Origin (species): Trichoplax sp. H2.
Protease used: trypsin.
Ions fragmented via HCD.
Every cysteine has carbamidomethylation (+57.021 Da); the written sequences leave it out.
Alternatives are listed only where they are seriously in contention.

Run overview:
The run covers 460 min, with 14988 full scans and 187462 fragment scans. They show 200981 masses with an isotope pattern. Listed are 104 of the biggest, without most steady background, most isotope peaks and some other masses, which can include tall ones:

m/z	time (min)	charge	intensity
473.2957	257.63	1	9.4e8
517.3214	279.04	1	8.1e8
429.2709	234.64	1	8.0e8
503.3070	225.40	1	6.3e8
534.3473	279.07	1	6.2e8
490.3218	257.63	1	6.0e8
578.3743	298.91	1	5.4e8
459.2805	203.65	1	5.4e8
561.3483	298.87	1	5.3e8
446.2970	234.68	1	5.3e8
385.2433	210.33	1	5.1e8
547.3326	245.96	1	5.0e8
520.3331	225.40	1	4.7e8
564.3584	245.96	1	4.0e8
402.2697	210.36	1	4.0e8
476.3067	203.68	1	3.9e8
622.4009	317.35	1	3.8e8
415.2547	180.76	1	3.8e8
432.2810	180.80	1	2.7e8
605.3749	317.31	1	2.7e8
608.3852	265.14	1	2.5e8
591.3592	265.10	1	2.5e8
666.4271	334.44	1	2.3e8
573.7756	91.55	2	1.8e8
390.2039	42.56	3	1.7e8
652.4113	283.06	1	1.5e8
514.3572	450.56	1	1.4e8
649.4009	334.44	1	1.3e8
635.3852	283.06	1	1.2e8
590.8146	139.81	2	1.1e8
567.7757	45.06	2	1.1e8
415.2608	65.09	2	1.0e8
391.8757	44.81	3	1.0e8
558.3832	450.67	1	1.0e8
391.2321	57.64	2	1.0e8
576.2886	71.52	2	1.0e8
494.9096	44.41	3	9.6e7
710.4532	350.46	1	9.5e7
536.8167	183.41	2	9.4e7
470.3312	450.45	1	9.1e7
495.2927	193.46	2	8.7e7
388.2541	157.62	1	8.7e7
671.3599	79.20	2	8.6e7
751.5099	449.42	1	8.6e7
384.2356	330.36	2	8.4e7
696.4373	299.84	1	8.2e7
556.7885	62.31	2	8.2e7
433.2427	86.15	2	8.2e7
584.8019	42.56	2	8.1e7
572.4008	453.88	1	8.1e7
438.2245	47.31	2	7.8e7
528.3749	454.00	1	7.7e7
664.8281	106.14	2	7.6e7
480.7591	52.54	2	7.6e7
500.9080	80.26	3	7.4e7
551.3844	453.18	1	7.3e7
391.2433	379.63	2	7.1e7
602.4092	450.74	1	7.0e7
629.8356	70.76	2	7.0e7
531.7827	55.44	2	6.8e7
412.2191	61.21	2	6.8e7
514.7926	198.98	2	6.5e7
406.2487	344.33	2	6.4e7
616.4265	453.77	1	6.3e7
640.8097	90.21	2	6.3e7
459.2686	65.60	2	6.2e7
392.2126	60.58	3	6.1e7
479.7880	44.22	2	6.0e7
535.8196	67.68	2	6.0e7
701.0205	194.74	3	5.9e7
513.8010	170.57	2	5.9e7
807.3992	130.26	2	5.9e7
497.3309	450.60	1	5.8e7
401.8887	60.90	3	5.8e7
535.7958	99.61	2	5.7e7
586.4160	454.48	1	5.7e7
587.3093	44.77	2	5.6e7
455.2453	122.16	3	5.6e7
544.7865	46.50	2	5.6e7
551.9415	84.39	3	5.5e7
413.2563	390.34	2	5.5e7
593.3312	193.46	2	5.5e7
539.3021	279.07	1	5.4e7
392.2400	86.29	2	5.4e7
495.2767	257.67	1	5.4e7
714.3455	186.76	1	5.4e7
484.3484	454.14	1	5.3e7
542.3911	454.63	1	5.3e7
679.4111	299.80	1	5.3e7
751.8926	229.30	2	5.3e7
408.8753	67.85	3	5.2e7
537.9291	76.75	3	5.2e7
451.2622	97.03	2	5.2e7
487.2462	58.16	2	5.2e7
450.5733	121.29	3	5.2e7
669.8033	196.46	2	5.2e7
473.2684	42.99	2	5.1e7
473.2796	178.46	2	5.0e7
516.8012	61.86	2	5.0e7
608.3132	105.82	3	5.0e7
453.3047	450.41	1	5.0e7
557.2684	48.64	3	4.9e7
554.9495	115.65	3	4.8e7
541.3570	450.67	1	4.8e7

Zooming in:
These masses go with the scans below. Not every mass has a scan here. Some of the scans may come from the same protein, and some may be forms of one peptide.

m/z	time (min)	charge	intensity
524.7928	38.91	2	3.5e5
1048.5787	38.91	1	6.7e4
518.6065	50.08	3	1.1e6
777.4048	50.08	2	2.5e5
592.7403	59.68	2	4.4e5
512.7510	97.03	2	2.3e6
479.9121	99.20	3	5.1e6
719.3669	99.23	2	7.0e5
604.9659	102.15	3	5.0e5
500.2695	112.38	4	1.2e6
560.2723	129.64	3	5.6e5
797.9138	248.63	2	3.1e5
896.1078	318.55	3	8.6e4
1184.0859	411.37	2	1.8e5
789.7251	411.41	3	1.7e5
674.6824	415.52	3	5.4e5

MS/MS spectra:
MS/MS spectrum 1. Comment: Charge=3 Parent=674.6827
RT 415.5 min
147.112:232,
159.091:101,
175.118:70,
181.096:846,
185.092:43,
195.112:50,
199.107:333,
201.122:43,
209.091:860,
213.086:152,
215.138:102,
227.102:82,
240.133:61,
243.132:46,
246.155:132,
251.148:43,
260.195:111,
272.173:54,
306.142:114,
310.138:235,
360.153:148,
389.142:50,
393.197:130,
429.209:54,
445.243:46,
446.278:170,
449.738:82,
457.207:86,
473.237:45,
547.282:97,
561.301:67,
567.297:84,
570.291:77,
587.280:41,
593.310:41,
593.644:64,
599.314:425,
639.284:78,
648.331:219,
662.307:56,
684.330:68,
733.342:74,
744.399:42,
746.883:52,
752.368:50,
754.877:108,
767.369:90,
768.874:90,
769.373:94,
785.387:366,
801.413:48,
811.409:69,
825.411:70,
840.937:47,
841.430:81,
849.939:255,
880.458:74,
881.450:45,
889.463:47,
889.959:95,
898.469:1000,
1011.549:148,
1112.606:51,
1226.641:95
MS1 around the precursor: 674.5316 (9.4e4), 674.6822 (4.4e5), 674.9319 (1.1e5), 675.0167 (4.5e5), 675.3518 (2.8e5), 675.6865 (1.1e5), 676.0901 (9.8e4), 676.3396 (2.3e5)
Candidates, best first:
  EPPPDFLNTILHSDWIK: 99%
Source protein: Ribosome biogenesis protein WDR12 homolog (TRIADDRAFT_55049, B3RQN1, Trichoplax adhaerens)
Marked peaks:
| m/z | ion |
|---|---|
| 147.11 | y1 |
| 260.20 | y2 |
| 446.28 | y3 |
| 561.30 | y4 |
| 648.33 | y5 |
| 785.39 | y6 |
| 393.20 | y6++ |
| 898.47 | y7 |
| 449.74 | y7++ |
| 1011.55 | y8 |
| 1112.61 | y9 |
| 1226.64 | y10 |
| 801.41 | y13++ |
| 849.94 | y14++ |
| 599.31 | y15+++ |
| 227.10 | b2 |
| 767.37 | y6-H2O |
| 880.46 | y7-H2O |
| 881.45 | y7-NH3 |
| 840.94 | y14-H2O++ |
| 841.43 | y14-NH3++ |
| 889.46 | y15-H2O++ |
| 889.96 | y15-NH3++ |
| 209.09 | b2-H2O |
| 306.14 | b3-H2O |
| 199.11 | a2 |
| 185.09 | internal PD-CO |
| 195.11 | internal PP |
| 213.09 | internal PD |
| 215.14 | internal TI |
| 251.15 | internal LH |
| 310.14 | internal PPD |
| 360.15 | internal PDF |
| 389.14 | internal SDW |
| 457.21 | internal PPDF |
| 473.24 | internal PDFL |
| 570.29 | internal PPDFL |
| 587.28 | internal PDFLN |
| 684.33 | internal PPDFLN |
| 159.09 | imm W |

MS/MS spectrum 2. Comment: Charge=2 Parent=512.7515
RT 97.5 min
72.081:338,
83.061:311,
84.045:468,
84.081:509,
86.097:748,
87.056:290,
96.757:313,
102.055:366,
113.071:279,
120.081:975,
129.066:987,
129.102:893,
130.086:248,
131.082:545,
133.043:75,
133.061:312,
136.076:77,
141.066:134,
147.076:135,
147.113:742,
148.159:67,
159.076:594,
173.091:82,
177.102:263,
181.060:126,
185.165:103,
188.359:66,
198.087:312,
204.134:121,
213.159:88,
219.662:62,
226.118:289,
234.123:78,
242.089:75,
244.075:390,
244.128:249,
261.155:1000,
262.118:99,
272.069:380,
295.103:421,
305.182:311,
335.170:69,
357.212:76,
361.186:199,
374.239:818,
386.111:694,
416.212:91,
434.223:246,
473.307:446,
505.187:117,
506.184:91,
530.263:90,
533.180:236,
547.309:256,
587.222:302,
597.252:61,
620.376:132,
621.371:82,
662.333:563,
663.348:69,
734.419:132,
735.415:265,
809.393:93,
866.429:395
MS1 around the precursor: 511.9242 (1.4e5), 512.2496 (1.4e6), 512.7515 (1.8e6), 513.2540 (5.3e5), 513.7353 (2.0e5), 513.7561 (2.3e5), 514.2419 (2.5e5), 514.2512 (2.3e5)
Candidates, best first:
  ASGFDIETGK: 99%
Source protein: T-complex protein 1 subunit theta (TRIADDRAFT_25783, B3RYD2, Trichoplax adhaerens)
Marked peaks:
| m/z | ion |
|---|---|
| 147.11 | y1 |
| 204.13 | y2 |
| 305.18 | y3 |
| 434.22 | y4 |
| 547.31 | y5 |
| 662.33 | y6 |
| 809.39 | y7 |
| 866.43 | y8 |
| 159.08 | b2 |
| 129.10 | y1-H2O |
| 130.09 | y1-NH3 |
| 416.21 | y4-H2O |
| 141.07 | b2-H2O |
| 198.09 | b3-H2O |
| 131.08 | a2 |
| 84.05 | imm E-H2O |
| 84.08 | imm K-NH3 |
| 86.10 | imm L/I |
| 102.06 | imm E |
| 120.08 | imm F |

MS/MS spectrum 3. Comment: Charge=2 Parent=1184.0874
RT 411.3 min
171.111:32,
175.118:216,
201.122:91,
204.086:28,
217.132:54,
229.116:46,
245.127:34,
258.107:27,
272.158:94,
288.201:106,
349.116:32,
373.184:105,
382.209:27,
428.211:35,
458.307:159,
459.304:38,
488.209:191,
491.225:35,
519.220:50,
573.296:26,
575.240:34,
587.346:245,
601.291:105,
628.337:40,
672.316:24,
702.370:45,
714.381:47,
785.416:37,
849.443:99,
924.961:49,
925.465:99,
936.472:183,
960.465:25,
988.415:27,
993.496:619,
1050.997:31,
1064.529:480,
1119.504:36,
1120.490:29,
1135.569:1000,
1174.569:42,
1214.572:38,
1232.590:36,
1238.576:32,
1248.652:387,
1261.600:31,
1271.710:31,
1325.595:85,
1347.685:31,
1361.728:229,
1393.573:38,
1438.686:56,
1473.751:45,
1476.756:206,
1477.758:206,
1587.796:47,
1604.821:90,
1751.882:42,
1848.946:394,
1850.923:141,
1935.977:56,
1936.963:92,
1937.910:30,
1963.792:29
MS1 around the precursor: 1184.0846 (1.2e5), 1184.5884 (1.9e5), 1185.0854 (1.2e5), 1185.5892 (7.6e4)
Candidates, best first:
  GITCSPFQDLIAAGSFDEGIIR: 99%
Source protein: Ribosome biogenesis protein WDR12 homolog (TRIADDRAFT_55049, B3RQN1, Trichoplax adhaerens)
Marked peaks:
| m/z | ion |
|---|---|
| 175.12 | y1 |
| 288.20 | y2 |
| 458.31 | y4 |
| 587.35 | y5 |
| 702.37 | y6 |
| 849.44 | y7 |
| 936.47 | y8 |
| 993.50 | y9 |
| 1064.53 | y10 |
| 1135.57 | y11 |
| 1248.65 | y12 |
| 1361.73 | y13 |
| 1476.76 | y14 |
| 1604.82 | y15 |
| 1751.88 | y16 |
| 1848.95 | y17 |
| 924.96 | y17++ |
| 1935.98 | y18 |
| 171.11 | b2 |
| 272.16 | b3 |
| 519.22 | b5 |
| 1119.50 | b10 |
| 1232.59 | b11 |
| 1587.80 | y15-NH3 |
| 988.42 | b9-H2O |
| 1214.57 | b11-H2O |
| 491.23 | a5 |
| 201.12 | internal DL-CO |
| 217.13 | internal PF-CO |
| 229.12 | internal DL |
| 245.13 | internal PF |
| 349.12 | internal TCS |
| 373.18 | internal PFQ |
| 488.21 | internal PFQD |
| 601.29 | internal PFQDL |
| 714.38 | internal PFQDLI |
| 925.47 | y17++ M+1 |
| 1477.76 | y14 M+1 |

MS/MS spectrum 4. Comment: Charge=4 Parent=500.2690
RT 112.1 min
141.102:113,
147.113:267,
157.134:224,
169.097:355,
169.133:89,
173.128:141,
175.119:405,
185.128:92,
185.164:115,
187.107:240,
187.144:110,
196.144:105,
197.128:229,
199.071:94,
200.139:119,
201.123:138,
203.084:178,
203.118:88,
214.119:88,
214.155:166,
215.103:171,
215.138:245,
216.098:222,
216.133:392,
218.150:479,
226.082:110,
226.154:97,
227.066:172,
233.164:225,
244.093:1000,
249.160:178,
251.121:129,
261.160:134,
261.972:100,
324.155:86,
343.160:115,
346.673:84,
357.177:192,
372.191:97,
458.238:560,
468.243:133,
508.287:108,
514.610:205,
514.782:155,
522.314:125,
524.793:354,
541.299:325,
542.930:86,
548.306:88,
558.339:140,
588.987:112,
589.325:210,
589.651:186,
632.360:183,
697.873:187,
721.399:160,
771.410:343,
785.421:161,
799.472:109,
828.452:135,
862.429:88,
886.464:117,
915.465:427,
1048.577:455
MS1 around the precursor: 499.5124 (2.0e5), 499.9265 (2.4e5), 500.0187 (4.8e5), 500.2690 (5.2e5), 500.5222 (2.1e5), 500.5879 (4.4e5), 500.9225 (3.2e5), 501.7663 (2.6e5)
Candidates, best first:
  VDQIFMSKPAGGPKPPEAK via the M+1 peak: 99%
Source protein: T-complex protein 1 subunit theta (TRIADDRAFT_25783, B3RYD2, Trichoplax adhaerens)
Marked peaks:
| m/z | ion |
|---|---|
| 147.11 | y1 |
| 218.15 | y2 |
| 541.30 | y5 |
| 1048.58 | y11 |
| 524.79 | y11++ |
| 632.36 | y13++ |
| 697.87 | y14++ |
| 771.41 | y15++ |
| 514.61 | y15+++ |
| 215.10 | b2 |
| 343.16 | b3 |
| 200.14 | y2-H2O |
| 201.12 | y2-NH3 |
| 187.11 | a2 |
| 324.16 | internal PPE |
| 357.18 | internal DQI |
| 508.29 | internal PAGGPK |

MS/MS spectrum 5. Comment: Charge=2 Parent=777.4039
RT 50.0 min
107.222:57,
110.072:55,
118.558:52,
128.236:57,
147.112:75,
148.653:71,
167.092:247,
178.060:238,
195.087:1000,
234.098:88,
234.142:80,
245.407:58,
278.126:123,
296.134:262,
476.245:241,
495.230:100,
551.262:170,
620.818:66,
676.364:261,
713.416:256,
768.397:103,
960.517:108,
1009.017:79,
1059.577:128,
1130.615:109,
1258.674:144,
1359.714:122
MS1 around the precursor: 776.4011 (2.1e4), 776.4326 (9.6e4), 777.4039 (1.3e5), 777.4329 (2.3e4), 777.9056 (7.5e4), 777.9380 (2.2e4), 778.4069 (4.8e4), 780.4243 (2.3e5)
Candidates, best first:
  GHTQAVNAVTVNQSK: 99%
Source protein: Ribosome biogenesis protein WDR12 homolog (TRIADDRAFT_55049, B3RQN1, Trichoplax adhaerens)
Marked peaks:
| m/z | ion |
|---|---|
| 147.11 | y1 |
| 234.14 | y2 |
| 476.25 | y4 |
| 676.36 | y6 |
| 960.52 | y9 |
| 1059.58 | y10 |
| 1130.62 | y11 |
| 1258.67 | y12 |
| 1359.71 | y13 |
| 195.09 | b2 |
| 296.13 | b3 |
| 495.23 | b5 |
| 278.13 | b3-H2O |
| 167.09 | a2 |
| 768.40 | parent-H2O++ |
| 110.07 | imm H |

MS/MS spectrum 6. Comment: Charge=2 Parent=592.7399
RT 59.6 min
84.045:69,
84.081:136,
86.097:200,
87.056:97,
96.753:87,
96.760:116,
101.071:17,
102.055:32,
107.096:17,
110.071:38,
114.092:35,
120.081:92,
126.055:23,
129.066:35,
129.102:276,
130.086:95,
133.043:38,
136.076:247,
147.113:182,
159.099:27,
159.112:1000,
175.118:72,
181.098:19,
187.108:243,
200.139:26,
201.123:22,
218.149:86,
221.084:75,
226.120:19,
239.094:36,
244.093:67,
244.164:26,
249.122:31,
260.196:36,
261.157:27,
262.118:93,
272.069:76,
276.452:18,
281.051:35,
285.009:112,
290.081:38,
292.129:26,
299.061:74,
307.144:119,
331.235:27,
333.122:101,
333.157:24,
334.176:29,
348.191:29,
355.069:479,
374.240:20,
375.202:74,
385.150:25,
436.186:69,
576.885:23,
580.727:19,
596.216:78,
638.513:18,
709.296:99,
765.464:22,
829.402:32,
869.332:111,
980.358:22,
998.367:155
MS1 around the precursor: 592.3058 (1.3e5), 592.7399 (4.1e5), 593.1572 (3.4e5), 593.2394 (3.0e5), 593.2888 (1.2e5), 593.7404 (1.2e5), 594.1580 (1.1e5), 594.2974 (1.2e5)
Candidates, best first:
  SVECLCECK: 99%
Source protein: Ribosome biogenesis protein WDR12 homolog (TRIADDRAFT_55049, B3RQN1, Trichoplax adhaerens)
Marked peaks:
| m/z | ion |
|---|---|
| 147.11 | y1 |
| 307.14 | y2 |
| 436.19 | y3 |
| 596.22 | y4 |
| 709.30 | y5 |
| 869.33 | y6 |
| 998.37 | y7 |
| 187.11 | b2 |
| 129.10 | y1-H2O |
| 130.09 | y1-NH3 |
| 980.36 | y7-H2O |
| 159.11 | a2 |
| 272.07 | internal EC-H2O |
| 290.08 | internal EC |
| 84.05 | imm E-H2O |
| 84.08 | imm K-NH3 |
| 86.10 | imm L/I |
| 102.06 | imm E |
| 133.04 | imm C(cam) |

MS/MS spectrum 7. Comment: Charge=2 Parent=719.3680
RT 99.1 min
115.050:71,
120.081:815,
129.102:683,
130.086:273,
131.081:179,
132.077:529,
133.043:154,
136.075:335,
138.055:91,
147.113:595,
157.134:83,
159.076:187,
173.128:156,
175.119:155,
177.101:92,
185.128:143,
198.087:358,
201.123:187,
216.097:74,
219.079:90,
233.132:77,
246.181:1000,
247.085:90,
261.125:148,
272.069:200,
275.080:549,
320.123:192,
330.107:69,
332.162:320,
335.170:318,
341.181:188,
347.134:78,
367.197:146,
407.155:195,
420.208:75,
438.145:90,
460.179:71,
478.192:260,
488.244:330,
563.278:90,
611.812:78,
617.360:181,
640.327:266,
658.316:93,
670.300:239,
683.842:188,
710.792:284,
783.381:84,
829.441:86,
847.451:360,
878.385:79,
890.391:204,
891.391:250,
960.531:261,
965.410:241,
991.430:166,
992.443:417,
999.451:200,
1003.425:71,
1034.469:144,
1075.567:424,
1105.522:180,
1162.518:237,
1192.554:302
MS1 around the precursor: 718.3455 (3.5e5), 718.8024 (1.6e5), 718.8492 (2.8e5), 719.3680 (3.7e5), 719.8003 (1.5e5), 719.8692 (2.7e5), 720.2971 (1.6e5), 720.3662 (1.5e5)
Against scan 2, this peptide measures about 413.23 Da heavier. The peaks in common include that scan's b2 and y1. Shifted by that mass: scan 2's y2 to 617.36 (y6 here), y4 to 847.45 (y8 here), y5 to 960.53 (y9 here), y6 to 1075.57 (y10 here).
Candidates, best first:
  ASGFDIETGKADVK: 99%
Source protein: T-complex protein 1 subunit theta (TRIADDRAFT_25783, B3RYD2, Trichoplax adhaerens)
Marked peaks:
| m/z | ion |
|---|---|
| 147.11 | y1 |
| 246.18 | y2 |
| 617.36 | y6 |
| 847.45 | y8 |
| 960.53 | y9 |
| 1075.57 | y10 |
| 611.81 | y11++ |
| 640.33 | y12++ |
| 683.84 | y13++ |
| 159.08 | b2 |
| 216.10 | b3 |
| 478.19 | b5 |
| 878.39 | b9 |
| 1192.55 | b12 |
| 129.10 | y1-H2O |
| 130.09 | y1-NH3 |
| 829.44 | y8-H2O |
| 198.09 | b3-H2O |
| 460.18 | b5-H2O |
| 131.08 | a2 |
| 320.12 | internal GFD |
| 407.16 | internal SGFD |
| 120.08 | imm F |

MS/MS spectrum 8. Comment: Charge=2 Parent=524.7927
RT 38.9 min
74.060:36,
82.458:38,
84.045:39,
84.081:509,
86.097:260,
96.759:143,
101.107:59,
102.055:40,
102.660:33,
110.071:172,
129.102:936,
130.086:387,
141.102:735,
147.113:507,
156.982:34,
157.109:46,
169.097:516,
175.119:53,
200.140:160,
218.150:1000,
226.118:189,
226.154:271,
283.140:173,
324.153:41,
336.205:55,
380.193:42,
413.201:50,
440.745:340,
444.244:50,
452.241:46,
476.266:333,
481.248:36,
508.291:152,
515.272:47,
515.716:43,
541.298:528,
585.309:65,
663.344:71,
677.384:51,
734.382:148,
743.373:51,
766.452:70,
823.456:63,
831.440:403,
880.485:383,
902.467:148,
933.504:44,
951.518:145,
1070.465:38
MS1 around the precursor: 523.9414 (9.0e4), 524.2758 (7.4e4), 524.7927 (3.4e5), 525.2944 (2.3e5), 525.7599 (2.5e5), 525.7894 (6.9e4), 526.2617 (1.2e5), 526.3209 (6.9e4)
Candidates, best first:
  PAGGPKPPEAK: 99%
Source protein: T-complex protein 1 subunit theta (TRIADDRAFT_25783, B3RYD2, Trichoplax adhaerens)
Marked peaks:
| m/z | ion |
|---|---|
| 147.11 | y1 |
| 218.15 | y2 |
| 444.24 | y4 |
| 541.30 | y5 |
| 766.45 | y7 |
| 823.46 | y8 |
| 880.49 | y9 |
| 440.75 | y9++ |
| 951.52 | y10 |
| 476.27 | y10++ |
| 169.10 | b2 |
| 226.12 | b3 |
| 283.14 | b4 |
| 380.19 | b5 |
| 508.29 | b6 |
| 831.44 | b9 |
| 902.47 | b10 |
| 129.10 | y1-H2O |
| 130.09 | y1-NH3 |
| 200.14 | y2-H2O |
| 933.50 | y10-H2O |
| 141.10 | a2 |
| 226.15 | internal PK |
| 324.15 | internal PPE |
| 84.05 | imm E-H2O |
| 84.08 | imm K-NH3 |
| 101.11 | imm K |
| 102.06 | imm E |

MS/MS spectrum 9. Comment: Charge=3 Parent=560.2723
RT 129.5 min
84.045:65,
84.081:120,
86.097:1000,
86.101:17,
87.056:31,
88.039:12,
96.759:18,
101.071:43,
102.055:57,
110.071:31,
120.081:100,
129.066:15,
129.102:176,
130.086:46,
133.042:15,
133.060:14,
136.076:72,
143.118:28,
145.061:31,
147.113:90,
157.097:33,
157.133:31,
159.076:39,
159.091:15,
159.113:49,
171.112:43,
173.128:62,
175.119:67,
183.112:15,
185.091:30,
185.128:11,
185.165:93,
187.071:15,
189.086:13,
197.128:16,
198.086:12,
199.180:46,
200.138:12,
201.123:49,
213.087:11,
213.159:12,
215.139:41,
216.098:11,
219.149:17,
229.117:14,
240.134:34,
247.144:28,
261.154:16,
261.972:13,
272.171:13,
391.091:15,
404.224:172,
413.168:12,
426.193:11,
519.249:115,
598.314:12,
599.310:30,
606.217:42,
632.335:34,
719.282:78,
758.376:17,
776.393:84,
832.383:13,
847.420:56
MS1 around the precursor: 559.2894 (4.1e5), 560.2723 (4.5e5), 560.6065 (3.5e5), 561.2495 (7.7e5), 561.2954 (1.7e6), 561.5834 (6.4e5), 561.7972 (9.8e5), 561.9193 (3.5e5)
Candidates, best first:
  SKDDCILAGSLDGTAR: 90%
Source protein: Ribosome biogenesis protein WDR12 homolog (TRIADDRAFT_55049, B3RQN1, Trichoplax adhaerens)
Marked peaks:
| m/z | ion |
|---|---|
| 175.12 | y1 |
| 404.22 | y4 |
| 519.25 | y5 |
| 632.34 | y6 |
| 776.39 | y8 |
| 847.42 | y9 |
| 606.22 | b5 |
| 832.38 | b7 |
| 758.38 | y8-H2O |
| 101.07 | internal AG-CO |
| 129.07 | internal AG |
| 145.06 | internal GS |
| 157.13 | internal LA-CO |
| 159.08 | internal GT |
| 173.13 | internal SL-CO |
| 183.11 | internal SL-H2O |
| 185.13 | internal LA |
| 198.09 | internal AGS-H2O |
| 201.12 | internal SL |
| 216.10 | internal AGS |
| 229.12 | internal LD |
| 391.09 | internal DDC |
| 84.08 | imm K-NH3 |
| 86.10 | imm L/I |
| 88.04 | imm D |
| 133.04 | imm C(cam) |

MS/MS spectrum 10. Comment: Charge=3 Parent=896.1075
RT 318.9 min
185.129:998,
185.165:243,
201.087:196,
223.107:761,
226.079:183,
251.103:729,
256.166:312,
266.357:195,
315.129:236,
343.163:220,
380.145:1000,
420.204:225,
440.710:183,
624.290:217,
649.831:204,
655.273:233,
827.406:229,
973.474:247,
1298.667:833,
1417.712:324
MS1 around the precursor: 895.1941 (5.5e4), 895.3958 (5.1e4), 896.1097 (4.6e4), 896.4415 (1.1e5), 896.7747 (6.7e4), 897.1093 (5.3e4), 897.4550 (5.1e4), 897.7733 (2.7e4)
Candidates, best first:
  ALAENSGVNANEVISNLYAAHQTGDK: 60%
Source protein: T-complex protein 1 subunit theta (TRIADDRAFT_25783, B3RYD2, Trichoplax adhaerens), if the peptide is right
Marked peaks:
| m/z | ion |
|---|---|
| 420.20 | y4 |
| 343.16 | y6++ |
| 827.41 | y8 |
| 1417.71 | y13 |
| 185.13 | b2 |
| 256.17 | b3 |
| 315.13 | internal AEN |

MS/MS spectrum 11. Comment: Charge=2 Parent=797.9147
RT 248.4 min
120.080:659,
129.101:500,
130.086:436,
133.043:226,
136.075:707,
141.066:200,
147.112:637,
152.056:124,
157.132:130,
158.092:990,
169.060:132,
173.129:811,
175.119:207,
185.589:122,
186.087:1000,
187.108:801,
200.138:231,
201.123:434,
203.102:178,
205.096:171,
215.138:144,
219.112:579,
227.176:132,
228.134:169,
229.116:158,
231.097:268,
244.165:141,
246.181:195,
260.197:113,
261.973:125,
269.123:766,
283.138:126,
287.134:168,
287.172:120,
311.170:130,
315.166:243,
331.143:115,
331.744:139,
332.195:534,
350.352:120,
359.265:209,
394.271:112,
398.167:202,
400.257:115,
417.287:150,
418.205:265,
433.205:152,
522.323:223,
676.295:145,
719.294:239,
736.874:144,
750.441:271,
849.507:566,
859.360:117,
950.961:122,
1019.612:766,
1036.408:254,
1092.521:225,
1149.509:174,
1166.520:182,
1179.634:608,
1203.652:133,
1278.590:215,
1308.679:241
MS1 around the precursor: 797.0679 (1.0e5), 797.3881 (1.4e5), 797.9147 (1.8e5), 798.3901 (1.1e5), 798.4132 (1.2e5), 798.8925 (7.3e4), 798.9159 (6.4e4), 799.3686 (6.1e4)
Candidates, best first:
  NATECGIVDLYLVK: 99%
Source protein: T-complex protein 1 subunit theta (TRIADDRAFT_25783, B3RYD2, Trichoplax adhaerens)
Marked peaks:
| m/z | ion |
|---|---|
| 147.11 | y1 |
| 246.18 | y2 |
| 359.27 | y3 |
| 522.32 | y4 |
| 750.44 | y6 |
| 849.51 | y7 |
| 1019.61 | y9 |
| 1179.63 | y10 |
| 1308.68 | y11 |
| 186.09 | b2 |
| 287.13 | b3 |
| 129.10 | y1-H2O |
| 130.09 | y1-NH3 |
| 169.06 | b2-NH3 |
| 269.12 | b3-H2O |
| 398.17 | b4-H2O |
| 158.09 | a2 |
| 201.12 | internal DL-CO |
| 203.10 | internal TE-CO |
| 229.12 | internal DL |
| 231.10 | internal TE |
| 331.14 | internal CGI |
| 133.04 | imm C(cam) |
| 136.08 | imm Y |

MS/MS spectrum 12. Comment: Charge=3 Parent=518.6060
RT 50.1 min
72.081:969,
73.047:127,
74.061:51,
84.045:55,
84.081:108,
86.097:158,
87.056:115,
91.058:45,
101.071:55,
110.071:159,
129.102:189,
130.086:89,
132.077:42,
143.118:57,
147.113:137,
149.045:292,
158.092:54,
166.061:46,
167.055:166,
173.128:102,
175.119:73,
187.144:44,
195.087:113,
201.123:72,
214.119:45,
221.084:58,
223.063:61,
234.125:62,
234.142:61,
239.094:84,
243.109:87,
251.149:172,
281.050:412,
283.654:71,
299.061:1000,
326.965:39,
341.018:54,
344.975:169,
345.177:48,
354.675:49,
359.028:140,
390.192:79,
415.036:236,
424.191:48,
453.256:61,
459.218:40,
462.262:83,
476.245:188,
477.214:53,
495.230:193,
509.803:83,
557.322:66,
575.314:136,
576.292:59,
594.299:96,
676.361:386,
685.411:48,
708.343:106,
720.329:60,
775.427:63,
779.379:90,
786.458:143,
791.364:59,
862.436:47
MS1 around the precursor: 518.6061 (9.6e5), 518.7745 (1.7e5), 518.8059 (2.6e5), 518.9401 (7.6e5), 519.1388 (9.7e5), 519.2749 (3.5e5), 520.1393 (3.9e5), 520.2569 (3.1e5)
The same neutral mass as scan 5, at another charge and at about the same time. Shared peaks include that scan's b2, b5, y1, y2, y4 and y6.
Candidates, best first:
  GHTQAVNAVTVNQSK: 99%
Source protein: Ribosome biogenesis protein WDR12 homolog (TRIADDRAFT_55049, B3RQN1, Trichoplax adhaerens)
Marked peaks:
| m/z | ion |
|---|---|
| 147.11 | y1 |
| 74.06 | y1++ |
| 234.14 | y2 |
| 476.25 | y4 |
| 575.31 | y5 |
| 676.36 | y6 |
| 775.43 | y7 |
| 195.09 | b2 |
| 424.19 | b4 |
| 495.23 | b5 |
| 594.30 | b6 |
| 708.34 | b7 |
| 354.68 | b7++ |
| 779.38 | b8 |
| 390.19 | b8++ |
| 129.10 | y1-H2O |
| 130.09 | y1-NH3 |
| 345.18 | y3-NH3 |
| 459.22 | y4-NH3 |
| 477.21 | b5-H2O |
| 576.29 | b6-H2O |
| 72.08 | imm V |
| 84.05 | imm Q-NH3 |
| 84.08 | imm K-NH3 |
| 87.06 | imm N |
| 101.07 | imm Q |
| 110.07 | imm H |

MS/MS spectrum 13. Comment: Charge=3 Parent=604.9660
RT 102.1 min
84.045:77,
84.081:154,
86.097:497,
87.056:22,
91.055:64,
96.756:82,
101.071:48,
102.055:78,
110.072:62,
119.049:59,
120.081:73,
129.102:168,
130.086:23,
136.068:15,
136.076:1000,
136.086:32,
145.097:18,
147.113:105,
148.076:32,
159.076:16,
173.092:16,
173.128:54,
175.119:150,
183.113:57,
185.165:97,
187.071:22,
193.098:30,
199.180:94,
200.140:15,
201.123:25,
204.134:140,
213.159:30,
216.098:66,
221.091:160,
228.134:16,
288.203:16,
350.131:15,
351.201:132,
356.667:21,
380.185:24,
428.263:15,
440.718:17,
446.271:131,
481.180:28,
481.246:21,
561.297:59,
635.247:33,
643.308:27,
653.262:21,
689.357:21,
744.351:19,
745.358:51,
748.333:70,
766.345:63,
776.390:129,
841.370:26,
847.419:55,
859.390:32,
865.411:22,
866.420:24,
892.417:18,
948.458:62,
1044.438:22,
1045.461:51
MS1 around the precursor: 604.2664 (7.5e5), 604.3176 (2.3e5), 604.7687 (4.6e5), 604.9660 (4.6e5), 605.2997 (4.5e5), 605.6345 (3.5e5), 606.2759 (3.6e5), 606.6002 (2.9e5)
Candidates, best first:
  DNNHATIVTASQDGTLR: 99%
Source protein: Ribosome biogenesis protein WDR12 homolog (TRIADDRAFT_55049, B3RQN1, Trichoplax adhaerens)
Marked peaks:
| m/z | ion |
|---|---|
| 175.12 | y1 |
| 288.20 | y2 |
| 446.27 | y4 |
| 561.30 | y5 |
| 689.36 | y6 |
| 776.39 | y7 |
| 847.42 | y8 |
| 481.18 | b4 |
| 653.26 | b6 |
| 766.35 | b7 |
| 865.41 | b8 |
| 428.26 | y4-H2O |
| 380.19 | y7-NH3++ |
| 635.25 | b6-H2O |
| 748.33 | b7-H2O |
| 84.05 | imm Q-NH3 |
| 86.10 | imm L/I |
| 87.06 | imm N |
| 101.07 | imm Q |
| 110.07 | imm H |
| 866.42 | b8 M+1 |
Likely interfering peptide: YGENTYEFGK, 2+, precursor 604.27. Ions: y1 147.11, y2 204.13, b2 221.09, b3 350.13, y3 351.20, y5 643.31, y6 744.35

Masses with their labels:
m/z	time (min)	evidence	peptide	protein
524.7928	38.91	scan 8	PAGGPKPPEAK	T-complex protein 1 subunit theta (B3RYD2)
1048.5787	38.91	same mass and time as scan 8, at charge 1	PAGGPKPPEAK	T-complex protein 1 subunit theta (B3RYD2)
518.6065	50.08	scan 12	GHTQAVNAVTVNQSK	TRIADDRAFT_55049
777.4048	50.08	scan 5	GHTQAVNAVTVNQSK	TRIADDRAFT_55049
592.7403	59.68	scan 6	SVECLCECK	TRIADDRAFT_55049
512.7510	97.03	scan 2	ASGFDIETGK	T-complex protein 1 subunit theta (B3RYD2)
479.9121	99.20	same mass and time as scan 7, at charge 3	ASGFDIETGKADVK	T-complex protein 1 subunit theta (B3RYD2)
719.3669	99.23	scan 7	ASGFDIETGKADVK	T-complex protein 1 subunit theta (B3RYD2)
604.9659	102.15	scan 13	DNNHATIVTASQDGTLR	TRIADDRAFT_55049
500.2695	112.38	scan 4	VDQIFMSKPAGGPKPPEAK via the M+1 peak	T-complex protein 1 subunit theta (B3RYD2)
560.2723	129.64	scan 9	SKDDCILAGSLDGTAR	TRIADDRAFT_55049
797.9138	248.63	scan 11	NATECGIVDLYLVK	T-complex protein 1 subunit theta (B3RYD2)
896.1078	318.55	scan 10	ALAENSGVNANEVISNLYAAHQTGDK (uncertain)	T-complex protein 1 subunit theta (B3RYD2), if the peptide is right
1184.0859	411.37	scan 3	GITCSPFQDLIAAGSFDEGIIR	TRIADDRAFT_55049
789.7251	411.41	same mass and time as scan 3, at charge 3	GITCSPFQDLIAAGSFDEGIIR	TRIADDRAFT_55049
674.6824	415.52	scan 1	EPPPDFLNTILHSDWIK	TRIADDRAFT_55049

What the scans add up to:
- Scans 1, 3, 5, 6, 9, 12 and 13: 6 peptides of Ribosome biogenesis protein WDR12 homolog (TRIADDRAFT_55049, B3RQN1, Trichoplax adhaerens). These scans cover residues 99-115, 119-134, 162-178, 188-211 and 312-333 of its 432 residues.
- Scans 2, 4, 7, 8 and 11: 5 peptides of T-complex protein 1 subunit theta (TRIADDRAFT_25783, B3RYD2, Trichoplax adhaerens). These scans cover residues 477-504 and 521-539 of its 544 residues. Scan 10 may belong here too.